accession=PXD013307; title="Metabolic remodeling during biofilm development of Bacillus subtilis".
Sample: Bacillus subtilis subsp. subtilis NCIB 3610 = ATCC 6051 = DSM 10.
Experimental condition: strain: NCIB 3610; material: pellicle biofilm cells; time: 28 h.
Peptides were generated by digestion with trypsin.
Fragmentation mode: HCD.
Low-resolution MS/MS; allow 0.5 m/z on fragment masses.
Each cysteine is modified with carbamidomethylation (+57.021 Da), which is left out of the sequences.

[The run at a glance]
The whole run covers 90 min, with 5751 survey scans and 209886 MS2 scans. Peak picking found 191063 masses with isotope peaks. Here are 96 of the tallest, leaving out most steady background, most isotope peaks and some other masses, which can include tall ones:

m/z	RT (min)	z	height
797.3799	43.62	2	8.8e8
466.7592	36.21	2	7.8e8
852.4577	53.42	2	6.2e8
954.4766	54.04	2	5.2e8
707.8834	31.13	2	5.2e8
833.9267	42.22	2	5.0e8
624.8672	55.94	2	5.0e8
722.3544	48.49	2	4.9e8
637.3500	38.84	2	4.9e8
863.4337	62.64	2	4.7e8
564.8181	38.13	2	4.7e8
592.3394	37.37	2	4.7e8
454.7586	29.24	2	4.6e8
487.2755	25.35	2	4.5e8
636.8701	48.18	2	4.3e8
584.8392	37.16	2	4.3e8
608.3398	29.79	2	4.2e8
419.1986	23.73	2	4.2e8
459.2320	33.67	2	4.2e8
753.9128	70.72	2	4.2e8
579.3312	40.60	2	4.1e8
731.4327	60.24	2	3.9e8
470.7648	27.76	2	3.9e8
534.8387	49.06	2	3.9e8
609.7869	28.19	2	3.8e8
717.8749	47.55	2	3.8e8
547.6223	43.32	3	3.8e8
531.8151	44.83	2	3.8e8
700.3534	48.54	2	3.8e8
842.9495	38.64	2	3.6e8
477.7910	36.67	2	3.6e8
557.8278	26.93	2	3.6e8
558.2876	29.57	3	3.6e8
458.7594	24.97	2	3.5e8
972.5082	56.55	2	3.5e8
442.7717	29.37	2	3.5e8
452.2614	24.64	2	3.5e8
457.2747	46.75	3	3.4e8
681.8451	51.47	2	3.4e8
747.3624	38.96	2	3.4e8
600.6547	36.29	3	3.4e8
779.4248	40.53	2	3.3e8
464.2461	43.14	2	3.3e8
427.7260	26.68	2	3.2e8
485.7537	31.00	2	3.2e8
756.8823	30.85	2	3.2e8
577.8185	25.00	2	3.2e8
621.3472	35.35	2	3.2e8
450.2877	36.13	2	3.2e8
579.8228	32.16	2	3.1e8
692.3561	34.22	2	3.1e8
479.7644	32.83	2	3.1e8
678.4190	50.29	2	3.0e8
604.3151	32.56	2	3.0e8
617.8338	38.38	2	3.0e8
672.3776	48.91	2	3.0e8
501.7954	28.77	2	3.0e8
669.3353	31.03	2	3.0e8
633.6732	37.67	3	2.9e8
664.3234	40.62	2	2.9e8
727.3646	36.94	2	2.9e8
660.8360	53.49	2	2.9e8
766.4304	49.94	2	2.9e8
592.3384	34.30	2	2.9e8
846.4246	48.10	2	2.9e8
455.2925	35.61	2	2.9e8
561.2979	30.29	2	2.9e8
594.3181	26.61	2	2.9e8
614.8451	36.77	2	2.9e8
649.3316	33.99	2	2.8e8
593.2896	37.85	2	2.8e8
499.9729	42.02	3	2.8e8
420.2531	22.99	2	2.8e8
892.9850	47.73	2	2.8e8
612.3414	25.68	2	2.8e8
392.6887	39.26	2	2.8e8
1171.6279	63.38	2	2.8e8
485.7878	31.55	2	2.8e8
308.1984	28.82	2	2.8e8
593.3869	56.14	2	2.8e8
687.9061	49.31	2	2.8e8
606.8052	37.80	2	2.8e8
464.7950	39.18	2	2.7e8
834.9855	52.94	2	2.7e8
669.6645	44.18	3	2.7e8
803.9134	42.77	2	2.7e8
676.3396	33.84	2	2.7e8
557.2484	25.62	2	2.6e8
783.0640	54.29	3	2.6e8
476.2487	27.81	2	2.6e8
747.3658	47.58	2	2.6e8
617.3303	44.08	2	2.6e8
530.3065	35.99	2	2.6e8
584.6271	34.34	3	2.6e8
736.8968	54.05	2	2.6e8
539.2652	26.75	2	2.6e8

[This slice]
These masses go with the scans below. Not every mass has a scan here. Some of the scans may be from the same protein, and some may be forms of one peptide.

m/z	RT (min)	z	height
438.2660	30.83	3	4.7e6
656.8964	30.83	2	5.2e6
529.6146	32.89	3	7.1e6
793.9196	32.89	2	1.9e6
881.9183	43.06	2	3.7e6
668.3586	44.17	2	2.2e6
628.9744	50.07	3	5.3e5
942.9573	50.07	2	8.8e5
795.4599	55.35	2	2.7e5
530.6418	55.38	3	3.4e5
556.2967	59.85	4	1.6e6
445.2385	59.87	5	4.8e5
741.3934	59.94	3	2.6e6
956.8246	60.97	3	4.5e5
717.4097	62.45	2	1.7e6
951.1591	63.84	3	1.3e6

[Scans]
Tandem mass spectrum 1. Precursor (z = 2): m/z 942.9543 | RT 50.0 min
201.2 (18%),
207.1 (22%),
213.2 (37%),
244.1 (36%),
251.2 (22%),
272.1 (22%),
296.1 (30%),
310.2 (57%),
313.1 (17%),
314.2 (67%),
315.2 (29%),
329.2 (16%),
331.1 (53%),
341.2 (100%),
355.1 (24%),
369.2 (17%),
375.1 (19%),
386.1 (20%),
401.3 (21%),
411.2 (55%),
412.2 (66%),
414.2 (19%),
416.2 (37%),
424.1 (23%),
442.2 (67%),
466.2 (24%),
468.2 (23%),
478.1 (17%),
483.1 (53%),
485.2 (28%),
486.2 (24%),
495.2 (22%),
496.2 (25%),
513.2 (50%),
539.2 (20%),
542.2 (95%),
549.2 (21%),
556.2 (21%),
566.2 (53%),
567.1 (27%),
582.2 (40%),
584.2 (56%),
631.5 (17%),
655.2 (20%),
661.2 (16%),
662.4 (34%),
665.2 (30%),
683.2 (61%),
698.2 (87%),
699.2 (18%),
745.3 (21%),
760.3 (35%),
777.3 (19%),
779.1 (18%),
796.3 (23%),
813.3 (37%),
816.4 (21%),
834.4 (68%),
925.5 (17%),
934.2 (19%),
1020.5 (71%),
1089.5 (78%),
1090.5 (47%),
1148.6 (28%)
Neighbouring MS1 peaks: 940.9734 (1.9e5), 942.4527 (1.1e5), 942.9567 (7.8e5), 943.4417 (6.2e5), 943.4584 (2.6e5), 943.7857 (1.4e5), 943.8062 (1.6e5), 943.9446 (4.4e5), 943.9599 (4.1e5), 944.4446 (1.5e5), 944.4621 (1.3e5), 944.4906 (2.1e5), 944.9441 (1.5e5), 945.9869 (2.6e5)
Peptide matches: {"TPDQAAVIFEDGVMTYK": "almost certain"}
Protein: Plipastatin synthase subunit D (ppsD, P94459)
Identified fragments: 296.1 [b3-H2O] | 310.2 [y2] | 314.2 [b3] | 411.2 [y3] | 414.2 [a4] | 424.1 [b4-H2O] | 442.2 [b4] | 485.2 [a5] | 495.2 [b5-H2O] | 496.2 [b5-NH3] | 513.2 [b5] | 542.2 [y4] | 556.2 [a6] | 566.2 [b6-H2O] | 584.2 [b6] | 655.2 [a7] | 665.2 [b7-H2O] | 683.2 [b7] | 698.2 [y6] | 699.2 [y6 13C] | 796.3 [b8] | 813.3 [y7] | 925.5 [b9-H2O or y8-NH3] | 934.2 [precursor-H2O++] | 1089.5 [y9] | 1090.5 [y9 13C]

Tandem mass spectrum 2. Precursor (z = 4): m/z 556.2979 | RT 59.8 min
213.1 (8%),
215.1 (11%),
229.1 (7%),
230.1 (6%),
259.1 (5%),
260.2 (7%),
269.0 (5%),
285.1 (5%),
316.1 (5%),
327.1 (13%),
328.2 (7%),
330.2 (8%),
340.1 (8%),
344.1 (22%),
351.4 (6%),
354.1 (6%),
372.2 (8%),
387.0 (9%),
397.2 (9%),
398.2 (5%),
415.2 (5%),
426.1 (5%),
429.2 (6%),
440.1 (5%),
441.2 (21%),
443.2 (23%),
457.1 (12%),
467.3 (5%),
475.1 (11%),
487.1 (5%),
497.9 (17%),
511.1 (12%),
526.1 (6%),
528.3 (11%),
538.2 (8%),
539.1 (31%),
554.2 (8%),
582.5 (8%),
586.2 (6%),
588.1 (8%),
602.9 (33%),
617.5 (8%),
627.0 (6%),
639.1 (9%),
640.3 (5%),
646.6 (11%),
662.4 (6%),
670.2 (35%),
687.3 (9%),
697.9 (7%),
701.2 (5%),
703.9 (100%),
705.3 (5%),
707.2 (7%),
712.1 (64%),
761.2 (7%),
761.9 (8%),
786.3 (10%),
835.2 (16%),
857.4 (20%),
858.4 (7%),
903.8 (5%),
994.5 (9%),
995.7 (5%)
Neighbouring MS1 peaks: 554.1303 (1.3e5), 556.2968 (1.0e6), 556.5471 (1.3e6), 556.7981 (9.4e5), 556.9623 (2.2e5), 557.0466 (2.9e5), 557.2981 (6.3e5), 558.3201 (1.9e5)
Peptide matches: {"ITAMHFVPSMLHAFLEHIK": "almost certain"}
Protein: Plipastatin synthase subunit D (ppsD, P94459)
Identified fragments: 215.1 [b2] | 260.2 [y2] | 397.2 [y3] | 475.1 [y12+++] | 497.9 [y8++] | 554.2 [b5 or y9++] | 602.9 [y15+++] | 639.1 [y5] | 646.6 [y16+++] | 670.2 [y17+++] | 701.2 [b6] | 703.9 [y18+++] | 712.1 [y12++] | 786.3 [y6] | 835.2 [y14++] | 857.4 [y7] | 858.4 [y7 13C] | 994.5 [y8] | 995.7 [y8 13C]

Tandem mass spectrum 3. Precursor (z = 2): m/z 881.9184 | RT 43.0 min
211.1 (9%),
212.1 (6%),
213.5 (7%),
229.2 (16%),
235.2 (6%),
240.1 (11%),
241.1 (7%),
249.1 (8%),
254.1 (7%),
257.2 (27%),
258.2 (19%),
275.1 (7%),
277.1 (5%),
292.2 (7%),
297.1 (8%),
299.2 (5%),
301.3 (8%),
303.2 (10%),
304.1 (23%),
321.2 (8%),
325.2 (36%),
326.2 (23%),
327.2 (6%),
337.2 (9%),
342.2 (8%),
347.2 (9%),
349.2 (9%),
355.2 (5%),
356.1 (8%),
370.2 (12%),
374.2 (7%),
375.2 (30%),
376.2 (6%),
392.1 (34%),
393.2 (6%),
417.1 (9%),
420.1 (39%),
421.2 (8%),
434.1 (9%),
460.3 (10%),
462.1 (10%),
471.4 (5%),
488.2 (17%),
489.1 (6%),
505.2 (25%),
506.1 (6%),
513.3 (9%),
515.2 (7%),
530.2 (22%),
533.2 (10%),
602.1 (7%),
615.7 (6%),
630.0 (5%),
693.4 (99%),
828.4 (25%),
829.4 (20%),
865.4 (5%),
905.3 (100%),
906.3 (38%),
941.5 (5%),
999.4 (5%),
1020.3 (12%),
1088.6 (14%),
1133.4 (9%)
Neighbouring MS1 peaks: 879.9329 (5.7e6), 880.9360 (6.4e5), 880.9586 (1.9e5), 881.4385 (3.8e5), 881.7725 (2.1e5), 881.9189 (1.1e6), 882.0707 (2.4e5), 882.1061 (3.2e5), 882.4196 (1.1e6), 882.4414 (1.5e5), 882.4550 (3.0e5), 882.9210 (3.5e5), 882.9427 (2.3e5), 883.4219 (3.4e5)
Peptide matches: {"AGGAYLPIDPDYPEER": "almost certain"}
Protein: Plipastatin synthase subunit D (ppsD, P94459)
Identified fragments: 229.2 [a4] | 240.1 [b4-NH3] | 257.2 [b4] | 304.1 [y2] | 392.1 [a5] | 420.1 [b5] | 421.2 [b5 13C] | 505.2 [a6] | 513.3 [y4-NH3] | 515.2 [b6-H2O] | 530.2 [y4] | 533.2 [b6] | 615.7 [y10++] | 693.4 [y5] | 905.3 [y7] | 906.3 [y7 13C] | 1020.3 [y8] | 1133.4 [y9]

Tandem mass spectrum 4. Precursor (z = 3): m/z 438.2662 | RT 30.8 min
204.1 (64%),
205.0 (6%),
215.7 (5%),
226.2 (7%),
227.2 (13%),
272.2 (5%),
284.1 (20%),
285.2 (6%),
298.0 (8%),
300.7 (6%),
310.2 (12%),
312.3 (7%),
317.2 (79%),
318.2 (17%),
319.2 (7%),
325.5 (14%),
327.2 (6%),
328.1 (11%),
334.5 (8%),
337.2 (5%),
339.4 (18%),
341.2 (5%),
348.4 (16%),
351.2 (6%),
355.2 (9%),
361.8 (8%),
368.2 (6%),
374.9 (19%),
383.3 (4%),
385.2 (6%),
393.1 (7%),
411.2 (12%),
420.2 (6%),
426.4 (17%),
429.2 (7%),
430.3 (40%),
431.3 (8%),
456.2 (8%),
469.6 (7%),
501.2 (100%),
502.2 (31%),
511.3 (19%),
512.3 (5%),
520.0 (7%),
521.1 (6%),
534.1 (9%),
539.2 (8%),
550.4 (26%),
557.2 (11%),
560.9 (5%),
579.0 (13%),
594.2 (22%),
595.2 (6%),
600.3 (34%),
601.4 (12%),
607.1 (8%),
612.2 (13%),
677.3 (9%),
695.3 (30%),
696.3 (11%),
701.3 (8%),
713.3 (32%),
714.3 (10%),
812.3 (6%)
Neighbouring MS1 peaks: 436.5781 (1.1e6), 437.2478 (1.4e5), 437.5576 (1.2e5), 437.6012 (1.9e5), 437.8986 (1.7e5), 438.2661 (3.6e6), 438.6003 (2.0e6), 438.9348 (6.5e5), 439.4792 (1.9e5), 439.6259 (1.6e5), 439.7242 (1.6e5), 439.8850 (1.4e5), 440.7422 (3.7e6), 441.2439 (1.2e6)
Peptide matches: {"GVKPETTVAIIGK": "almost certain"}
Protein: Plipastatin synthase subunit D (ppsD, P94459)
Identified fragments: 204.1 [y2] | 300.7 [y6++] | 317.2 [y3] | 351.2 [y7++] | 430.3 [y4] | 431.3 [y4 13C] | 501.2 [y5] | 502.2 [y5 13C] | 511.3 [b5] | 512.3 [b5 13C] | 579.0 [y11++] | 600.3 [y6] | 601.4 [y6 13C] | 612.2 [b6] | 701.3 [y7] | 713.3 [b7] | 714.3 [b7 13C] | 812.3 [b8]

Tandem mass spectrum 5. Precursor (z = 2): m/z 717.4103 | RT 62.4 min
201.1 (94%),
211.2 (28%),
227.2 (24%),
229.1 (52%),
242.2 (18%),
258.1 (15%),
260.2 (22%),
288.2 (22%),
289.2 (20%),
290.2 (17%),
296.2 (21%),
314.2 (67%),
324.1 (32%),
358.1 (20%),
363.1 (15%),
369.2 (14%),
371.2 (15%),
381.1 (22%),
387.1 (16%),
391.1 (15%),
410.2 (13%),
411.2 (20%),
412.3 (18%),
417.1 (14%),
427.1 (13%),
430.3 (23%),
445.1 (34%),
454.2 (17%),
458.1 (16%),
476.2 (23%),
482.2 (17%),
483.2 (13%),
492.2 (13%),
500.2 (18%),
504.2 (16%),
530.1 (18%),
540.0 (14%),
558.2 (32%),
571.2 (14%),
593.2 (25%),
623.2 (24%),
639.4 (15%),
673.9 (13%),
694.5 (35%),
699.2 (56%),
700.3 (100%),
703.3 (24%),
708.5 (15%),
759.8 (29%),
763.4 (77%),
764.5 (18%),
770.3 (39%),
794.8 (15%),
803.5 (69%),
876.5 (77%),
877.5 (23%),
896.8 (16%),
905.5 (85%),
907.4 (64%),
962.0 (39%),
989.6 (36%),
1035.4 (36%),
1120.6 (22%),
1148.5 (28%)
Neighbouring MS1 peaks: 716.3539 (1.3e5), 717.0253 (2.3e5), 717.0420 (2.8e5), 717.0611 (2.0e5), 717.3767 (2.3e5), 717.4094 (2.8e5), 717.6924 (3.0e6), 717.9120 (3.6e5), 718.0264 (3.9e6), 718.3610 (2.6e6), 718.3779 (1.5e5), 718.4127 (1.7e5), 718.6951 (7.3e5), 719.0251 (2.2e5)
Peptide matches: {"SPEMLLGIYGILK": "almost certain"}
Protein: Plipastatin synthase subunit D (ppsD, P94459)
Identified fragments: 242.2 [y2-H2O] | 260.2 [y2] | 314.2 [b3] | 417.1 [a4] | 427.1 [b4-H2O] | 430.3 [y4] | 445.1 [b4] | 530.1 [a5] | 558.2 [b5] | 593.2 [y5] | 673.9 [y12++] | 708.5 [precursor-H2O++] | 763.4 [y7] | 764.5 [y7 13C] | 876.5 [y8] | 877.5 [y8 13C] | 989.6 [y9] | 1120.6 [y10]

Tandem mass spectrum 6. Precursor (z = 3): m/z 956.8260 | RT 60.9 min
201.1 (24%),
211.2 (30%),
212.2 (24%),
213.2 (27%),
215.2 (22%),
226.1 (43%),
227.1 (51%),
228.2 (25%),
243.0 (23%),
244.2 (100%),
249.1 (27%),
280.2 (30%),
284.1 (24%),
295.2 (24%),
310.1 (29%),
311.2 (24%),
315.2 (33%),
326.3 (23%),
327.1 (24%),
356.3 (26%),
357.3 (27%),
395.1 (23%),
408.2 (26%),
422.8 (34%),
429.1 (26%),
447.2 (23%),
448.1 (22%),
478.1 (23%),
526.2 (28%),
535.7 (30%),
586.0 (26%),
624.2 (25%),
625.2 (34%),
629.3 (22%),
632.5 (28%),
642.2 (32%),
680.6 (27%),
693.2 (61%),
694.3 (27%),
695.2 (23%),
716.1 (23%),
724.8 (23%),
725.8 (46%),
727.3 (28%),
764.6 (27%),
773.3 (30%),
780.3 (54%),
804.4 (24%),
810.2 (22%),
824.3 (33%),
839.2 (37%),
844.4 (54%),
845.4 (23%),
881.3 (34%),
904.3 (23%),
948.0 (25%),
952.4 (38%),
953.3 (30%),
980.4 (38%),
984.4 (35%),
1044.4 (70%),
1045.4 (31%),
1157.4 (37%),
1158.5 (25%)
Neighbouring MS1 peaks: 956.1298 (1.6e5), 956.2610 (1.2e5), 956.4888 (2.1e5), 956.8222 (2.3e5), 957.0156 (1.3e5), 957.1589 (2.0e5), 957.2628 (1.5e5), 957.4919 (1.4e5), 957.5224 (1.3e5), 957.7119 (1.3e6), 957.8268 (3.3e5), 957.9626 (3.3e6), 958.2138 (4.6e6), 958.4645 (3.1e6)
Peptide matches: {"LSNPNVDVLPQSLAYVIYTSGSTGM(ox)PK picked at isotope +1": "almost certain"}
Protein: Plipastatin synthase subunit D (ppsD, P94459)
Identified fragments: 201.1 [b2] | 226.1 [y2-H2O] | 244.2 [y2] | 315.2 [b3] | 395.1 [b4-NH3] | 526.2 [b5] | 625.2 [b6] | 693.2 [y7] | 694.3 [y7 13C] | 724.8 [b14++] | 780.3 [y8] | 839.2 [b8] | 881.3 [y9] | 952.4 [b9] | 1044.4 [y10] | 1045.4 [y10 13C] | 1157.4 [y11] | 1158.5 [y11 13C]

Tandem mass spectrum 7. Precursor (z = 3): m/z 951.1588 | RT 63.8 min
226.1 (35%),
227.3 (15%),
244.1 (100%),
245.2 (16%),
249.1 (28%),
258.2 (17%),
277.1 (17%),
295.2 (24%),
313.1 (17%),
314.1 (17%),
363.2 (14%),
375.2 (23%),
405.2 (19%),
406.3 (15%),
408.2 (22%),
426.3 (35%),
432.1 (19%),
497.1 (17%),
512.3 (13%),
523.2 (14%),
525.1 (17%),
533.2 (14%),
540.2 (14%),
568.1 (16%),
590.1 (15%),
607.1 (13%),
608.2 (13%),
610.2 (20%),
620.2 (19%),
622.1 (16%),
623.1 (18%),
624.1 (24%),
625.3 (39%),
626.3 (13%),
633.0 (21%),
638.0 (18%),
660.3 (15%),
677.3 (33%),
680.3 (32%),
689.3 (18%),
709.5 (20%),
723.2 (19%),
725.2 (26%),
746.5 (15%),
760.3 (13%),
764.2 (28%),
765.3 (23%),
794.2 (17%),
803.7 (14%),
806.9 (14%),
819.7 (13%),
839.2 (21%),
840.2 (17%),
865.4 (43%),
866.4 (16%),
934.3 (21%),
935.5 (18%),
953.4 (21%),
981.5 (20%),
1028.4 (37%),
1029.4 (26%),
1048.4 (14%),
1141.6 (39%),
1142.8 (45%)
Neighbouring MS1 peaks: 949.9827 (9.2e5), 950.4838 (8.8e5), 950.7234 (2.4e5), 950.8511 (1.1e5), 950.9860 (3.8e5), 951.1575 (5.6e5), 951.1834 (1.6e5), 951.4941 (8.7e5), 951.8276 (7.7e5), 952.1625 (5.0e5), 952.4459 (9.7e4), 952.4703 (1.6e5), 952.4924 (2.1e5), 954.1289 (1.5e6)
Peptide matches: {"LSNPNVDVLPQSLAYVIYTSGSTGMPK": "almost certain"}
Protein: Plipastatin synthase subunit D (ppsD, P94459)
Identified fragments: 226.1 [y2-H2O] | 244.1 [y2] | 375.2 [y3] | 432.1 [y4] | 533.2 [y5] | 620.2 [y6] | 625.3 [b6] | 626.3 [b6 13C] | 660.3 [y7-NH3] | 677.3 [y7] | 680.3 [b13-H2O++] | 689.3 [b13++] | 764.2 [y8] | 806.9 [b15++] | 865.4 [y9] | 866.4 [y9 13C] | 1028.4 [y10] | 1029.4 [y10 13C] | 1141.6 [y11]

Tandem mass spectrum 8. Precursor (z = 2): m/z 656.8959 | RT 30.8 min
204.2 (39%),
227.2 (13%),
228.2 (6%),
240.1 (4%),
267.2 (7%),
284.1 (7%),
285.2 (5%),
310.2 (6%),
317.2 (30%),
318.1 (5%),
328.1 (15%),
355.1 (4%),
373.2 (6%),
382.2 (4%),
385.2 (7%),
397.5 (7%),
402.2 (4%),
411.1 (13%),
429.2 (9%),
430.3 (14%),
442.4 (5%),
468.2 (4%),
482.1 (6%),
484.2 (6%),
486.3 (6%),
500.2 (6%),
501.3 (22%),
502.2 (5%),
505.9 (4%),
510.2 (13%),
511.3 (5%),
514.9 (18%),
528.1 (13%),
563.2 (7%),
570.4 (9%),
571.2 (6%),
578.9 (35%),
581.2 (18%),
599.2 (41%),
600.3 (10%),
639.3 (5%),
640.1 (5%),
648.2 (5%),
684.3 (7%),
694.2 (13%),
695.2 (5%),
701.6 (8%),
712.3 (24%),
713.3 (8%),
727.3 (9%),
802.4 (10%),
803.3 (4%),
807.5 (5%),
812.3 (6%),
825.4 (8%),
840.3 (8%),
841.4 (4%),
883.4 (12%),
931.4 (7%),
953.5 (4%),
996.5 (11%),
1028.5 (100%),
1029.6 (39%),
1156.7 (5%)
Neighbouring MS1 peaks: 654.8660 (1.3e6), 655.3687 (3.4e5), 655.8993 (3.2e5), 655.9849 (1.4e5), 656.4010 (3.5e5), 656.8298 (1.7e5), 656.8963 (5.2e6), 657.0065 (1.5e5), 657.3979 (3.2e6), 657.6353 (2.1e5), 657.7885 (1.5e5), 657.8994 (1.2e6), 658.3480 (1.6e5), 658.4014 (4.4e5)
The same neutral mass as scan 4, at another charge and at about the same time. Recurring here: that scan's b5, b8, y2, y3, y4, y5 and y11++.
Peptide matches: {"GVKPETTVAIIGK": "almost certain"}
Protein: Plipastatin synthase subunit D (ppsD, P94459)
Identified fragments: 204.2 [y2] | 267.2 [b3-H2O] | 285.2 [b3] | 317.2 [y3] | 382.2 [b4] | 430.3 [y4] | 484.2 [y5-NH3] | 501.3 [y5] | 502.2 [y5 13C] | 511.3 [b5] | 514.9 [y10++] | 578.9 [y11++] | 684.3 [y7-NH3] | 802.4 [y8] | 803.3 [y8 13C] | 812.3 [b8] | 883.4 [b9] | 996.5 [b10] | 1028.5 [y10] | 1029.6 [y10 13C] | 1156.7 [y11]

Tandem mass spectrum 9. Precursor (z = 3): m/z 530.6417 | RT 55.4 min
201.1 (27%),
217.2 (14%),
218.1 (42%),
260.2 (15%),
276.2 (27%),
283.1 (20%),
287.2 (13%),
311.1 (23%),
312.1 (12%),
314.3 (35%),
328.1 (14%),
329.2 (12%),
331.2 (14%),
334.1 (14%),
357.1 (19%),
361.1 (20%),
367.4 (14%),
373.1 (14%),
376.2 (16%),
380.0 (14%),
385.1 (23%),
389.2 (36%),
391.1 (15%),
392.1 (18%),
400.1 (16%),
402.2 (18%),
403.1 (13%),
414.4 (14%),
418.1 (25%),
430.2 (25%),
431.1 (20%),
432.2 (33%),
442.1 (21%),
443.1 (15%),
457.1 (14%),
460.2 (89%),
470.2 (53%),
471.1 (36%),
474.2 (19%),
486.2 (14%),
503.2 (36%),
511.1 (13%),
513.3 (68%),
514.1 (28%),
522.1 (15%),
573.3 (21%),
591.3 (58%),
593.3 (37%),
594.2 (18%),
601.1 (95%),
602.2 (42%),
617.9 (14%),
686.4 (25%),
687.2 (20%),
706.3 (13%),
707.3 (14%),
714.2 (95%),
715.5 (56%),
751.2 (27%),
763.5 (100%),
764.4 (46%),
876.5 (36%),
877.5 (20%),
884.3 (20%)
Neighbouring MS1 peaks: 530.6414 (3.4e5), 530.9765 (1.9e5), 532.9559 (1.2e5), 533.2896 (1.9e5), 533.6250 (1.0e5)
Against scan 5, this peptide measures about 156.10 Da heavier. Recurring here: that scan's y2, y4, y5, y7 and y8. Shifted by that mass: that scan's b3 to 470.2 (b4 here), b4 to 601.1 (b5 here), b5 to 714.2 (b6 here).
Peptide matches: {"RSPEMLLGIYGILK": "almost certain"}
Protein: Plipastatin synthase subunit D (ppsD, P94459)
Identified fragments: 260.2 [y2] | 414.4 [b7++] | 430.2 [y4] | 470.2 [b4] | 573.3 [a5] | 593.3 [y5] | 594.2 [y5 13C] | 601.1 [b5] | 602.2 [b5 13C] | 706.3 [y6] | 714.2 [b6] | 763.5 [y7] | 764.4 [y7 13C] | 876.5 [y8] | 877.5 [y8 13C]

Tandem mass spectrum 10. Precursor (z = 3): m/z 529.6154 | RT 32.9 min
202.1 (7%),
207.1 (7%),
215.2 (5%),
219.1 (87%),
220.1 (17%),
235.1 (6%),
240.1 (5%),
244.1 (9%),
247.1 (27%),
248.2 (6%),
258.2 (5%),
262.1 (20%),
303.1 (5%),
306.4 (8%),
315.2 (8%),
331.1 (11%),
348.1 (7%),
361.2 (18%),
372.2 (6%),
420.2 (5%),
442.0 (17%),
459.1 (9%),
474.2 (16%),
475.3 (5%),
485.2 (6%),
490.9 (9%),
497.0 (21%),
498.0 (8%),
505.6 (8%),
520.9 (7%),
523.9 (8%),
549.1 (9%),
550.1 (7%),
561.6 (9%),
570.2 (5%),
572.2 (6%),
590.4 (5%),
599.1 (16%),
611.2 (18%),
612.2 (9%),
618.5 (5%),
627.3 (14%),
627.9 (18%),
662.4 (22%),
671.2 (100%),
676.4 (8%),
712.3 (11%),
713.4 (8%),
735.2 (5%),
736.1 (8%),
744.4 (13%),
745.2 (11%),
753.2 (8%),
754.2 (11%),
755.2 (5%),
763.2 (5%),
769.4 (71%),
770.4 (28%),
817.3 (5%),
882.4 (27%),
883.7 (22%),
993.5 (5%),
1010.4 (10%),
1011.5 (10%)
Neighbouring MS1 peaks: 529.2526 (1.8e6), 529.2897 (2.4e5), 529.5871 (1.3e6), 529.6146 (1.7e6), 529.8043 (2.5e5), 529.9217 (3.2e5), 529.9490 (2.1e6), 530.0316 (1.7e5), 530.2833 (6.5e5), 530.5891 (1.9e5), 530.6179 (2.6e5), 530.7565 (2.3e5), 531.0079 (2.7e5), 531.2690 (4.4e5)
Peptide matches: {"VFSGGEQLGTHLVSR": "almost certain"}
Protein: Plipastatin synthase subunit D (ppsD, P94459)
Identified fragments: 219.1 [a2] | 244.1 [y2-H2O] | 247.1 [b2] | 262.1 [y2] | 361.2 [y3] | 474.2 [y4] | 475.3 [y4 13C] | 505.6 [y9++] | 570.2 [y10++] | 599.1 [y11++] | 611.2 [y5] | 612.2 [y5 13C] | 627.3 [y12++] | 671.2 [y13++] | 712.3 [y6] | 744.4 [y14++] | 769.4 [y7] | 770.4 [y7 13C] | 882.4 [y8] | 993.5 [y9-NH3] | 1010.4 [y9]

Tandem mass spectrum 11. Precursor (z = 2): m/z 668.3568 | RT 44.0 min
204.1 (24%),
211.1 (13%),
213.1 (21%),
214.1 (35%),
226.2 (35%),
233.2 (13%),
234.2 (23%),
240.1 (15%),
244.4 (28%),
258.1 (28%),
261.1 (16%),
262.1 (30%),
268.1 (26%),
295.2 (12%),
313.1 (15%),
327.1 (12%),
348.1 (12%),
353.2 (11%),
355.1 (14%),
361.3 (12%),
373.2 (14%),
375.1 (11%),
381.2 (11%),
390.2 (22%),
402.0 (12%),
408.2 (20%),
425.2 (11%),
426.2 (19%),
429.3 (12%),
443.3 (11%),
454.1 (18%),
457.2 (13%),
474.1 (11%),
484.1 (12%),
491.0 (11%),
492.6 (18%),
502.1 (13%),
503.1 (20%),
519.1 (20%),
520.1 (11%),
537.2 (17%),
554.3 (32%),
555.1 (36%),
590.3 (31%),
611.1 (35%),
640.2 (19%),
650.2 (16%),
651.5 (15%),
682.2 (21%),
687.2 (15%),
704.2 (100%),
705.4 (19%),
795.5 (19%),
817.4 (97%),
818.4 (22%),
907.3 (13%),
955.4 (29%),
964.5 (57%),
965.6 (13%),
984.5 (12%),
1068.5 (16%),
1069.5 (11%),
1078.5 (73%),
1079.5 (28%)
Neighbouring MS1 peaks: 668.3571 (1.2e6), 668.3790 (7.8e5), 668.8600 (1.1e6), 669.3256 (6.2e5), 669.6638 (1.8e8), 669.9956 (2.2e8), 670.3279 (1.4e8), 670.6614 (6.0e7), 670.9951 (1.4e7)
Peptide matches: {"SAVNFLNSLQSR": "almost certain"}
Protein: Plipastatin synthase subunit D (ppsD, P94459)
Identified fragments: 240.1 [b3-H2O] | 258.1 [b3] | 262.1 [y2] | 355.1 [b4-NH3] | 373.2 [y3-NH3] | 390.2 [y3] | 502.1 [b5-NH3] | 503.1 [y4] | 519.1 [b5] | 590.3 [y5] | 687.2 [y6-NH3] | 704.2 [y6] | 705.4 [y6 13C] | 817.4 [y7] | 818.4 [y7 13C] | 964.5 [y8] | 965.6 [y8 13C] | 1078.5 [y9] | 1079.5 [y9 13C]

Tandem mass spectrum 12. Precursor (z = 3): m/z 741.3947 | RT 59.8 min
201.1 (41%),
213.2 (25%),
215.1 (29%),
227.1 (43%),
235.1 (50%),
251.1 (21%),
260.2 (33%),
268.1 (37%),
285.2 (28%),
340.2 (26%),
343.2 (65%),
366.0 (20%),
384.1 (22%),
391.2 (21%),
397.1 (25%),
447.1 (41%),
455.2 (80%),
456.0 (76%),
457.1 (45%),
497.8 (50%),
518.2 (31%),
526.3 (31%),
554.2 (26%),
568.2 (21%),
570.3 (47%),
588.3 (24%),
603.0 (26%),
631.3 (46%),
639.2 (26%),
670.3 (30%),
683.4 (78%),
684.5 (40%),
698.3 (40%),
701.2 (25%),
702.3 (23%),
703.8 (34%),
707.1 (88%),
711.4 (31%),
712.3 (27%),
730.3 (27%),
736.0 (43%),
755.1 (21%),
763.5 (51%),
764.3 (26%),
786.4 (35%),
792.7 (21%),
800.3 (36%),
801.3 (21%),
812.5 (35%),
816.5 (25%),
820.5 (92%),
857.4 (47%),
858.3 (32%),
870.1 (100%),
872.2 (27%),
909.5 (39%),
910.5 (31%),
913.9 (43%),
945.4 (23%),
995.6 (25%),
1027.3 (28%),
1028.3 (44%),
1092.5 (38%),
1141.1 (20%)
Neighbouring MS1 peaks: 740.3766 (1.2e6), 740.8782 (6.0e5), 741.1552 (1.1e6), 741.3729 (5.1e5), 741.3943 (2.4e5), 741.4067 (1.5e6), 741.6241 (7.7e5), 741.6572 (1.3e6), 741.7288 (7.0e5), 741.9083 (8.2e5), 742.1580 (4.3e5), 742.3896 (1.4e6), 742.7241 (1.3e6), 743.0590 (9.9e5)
Same neutral mass as scan 2, in a different charge state and at about the same time. Shared peaks include that scan's y2, y3, y5, y6, y7, y15+++, y17+++ and y18+++.
Peptide matches: {"ITAMHFVPSMLHAFLEHIK": "almost certain"}
Protein: Plipastatin synthase subunit D (ppsD, P94459)
Identified fragments: 215.1 [b2] | 260.2 [y2] | 397.1 [y3] | 526.3 [y4] | 554.2 [b5 or y9++] | 603.0 [y15+++] | 639.2 [y5] | 670.3 [y17+++] | 683.4 [b12++] | 701.2 [b6] | 703.8 [y18+++] | 786.4 [y6] | 792.7 [b14++] | 800.3 [b7] | 801.3 [b7 13C] | 857.4 [y7] | 858.3 [y7 13C] | 913.9 [b16++] | 995.6 [y17-H2O++]

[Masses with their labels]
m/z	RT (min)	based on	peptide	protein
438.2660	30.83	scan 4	GVKPETTVAIIGK	ppsD
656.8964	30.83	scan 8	GVKPETTVAIIGK	ppsD
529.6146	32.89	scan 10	VFSGGEQLGTHLVSR	ppsD
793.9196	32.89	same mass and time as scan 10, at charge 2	VFSGGEQLGTHLVSR	ppsD
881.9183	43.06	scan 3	AGGAYLPIDPDYPEER	ppsD
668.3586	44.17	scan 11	SAVNFLNSLQSR	ppsD
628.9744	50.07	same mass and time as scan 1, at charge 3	TPDQAAVIFEDGVMTYK	ppsD
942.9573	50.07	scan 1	TPDQAAVIFEDGVMTYK	ppsD
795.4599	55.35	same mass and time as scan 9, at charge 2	RSPEMLLGIYGILK	ppsD
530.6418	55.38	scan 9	RSPEMLLGIYGILK	ppsD
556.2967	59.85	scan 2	ITAMHFVPSMLHAFLEHIK	ppsD
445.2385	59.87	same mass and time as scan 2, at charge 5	ITAMHFVPSMLHAFLEHIK	ppsD
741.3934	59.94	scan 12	ITAMHFVPSMLHAFLEHIK	ppsD
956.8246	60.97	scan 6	LSNPNVDVLPQSLAYVIYTSGSTGM(ox)PK picked at isotope +1	ppsD
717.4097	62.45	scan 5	SPEMLLGIYGILK	ppsD
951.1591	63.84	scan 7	LSNPNVDVLPQSLAYVIYTSGSTGMPK	ppsD

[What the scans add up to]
- Scans 1, 2, 3, 4, 5, 6, 7, 8, 9, 10, 11 and 12: 9 peptides of Plipastatin synthase subunit D (ppsD, P94459). These scans cover residues 1507-1523, 1540-1582, 1625-1651, 1659-1670, 1727-1745 and 1759-1773 of its 3603 residues.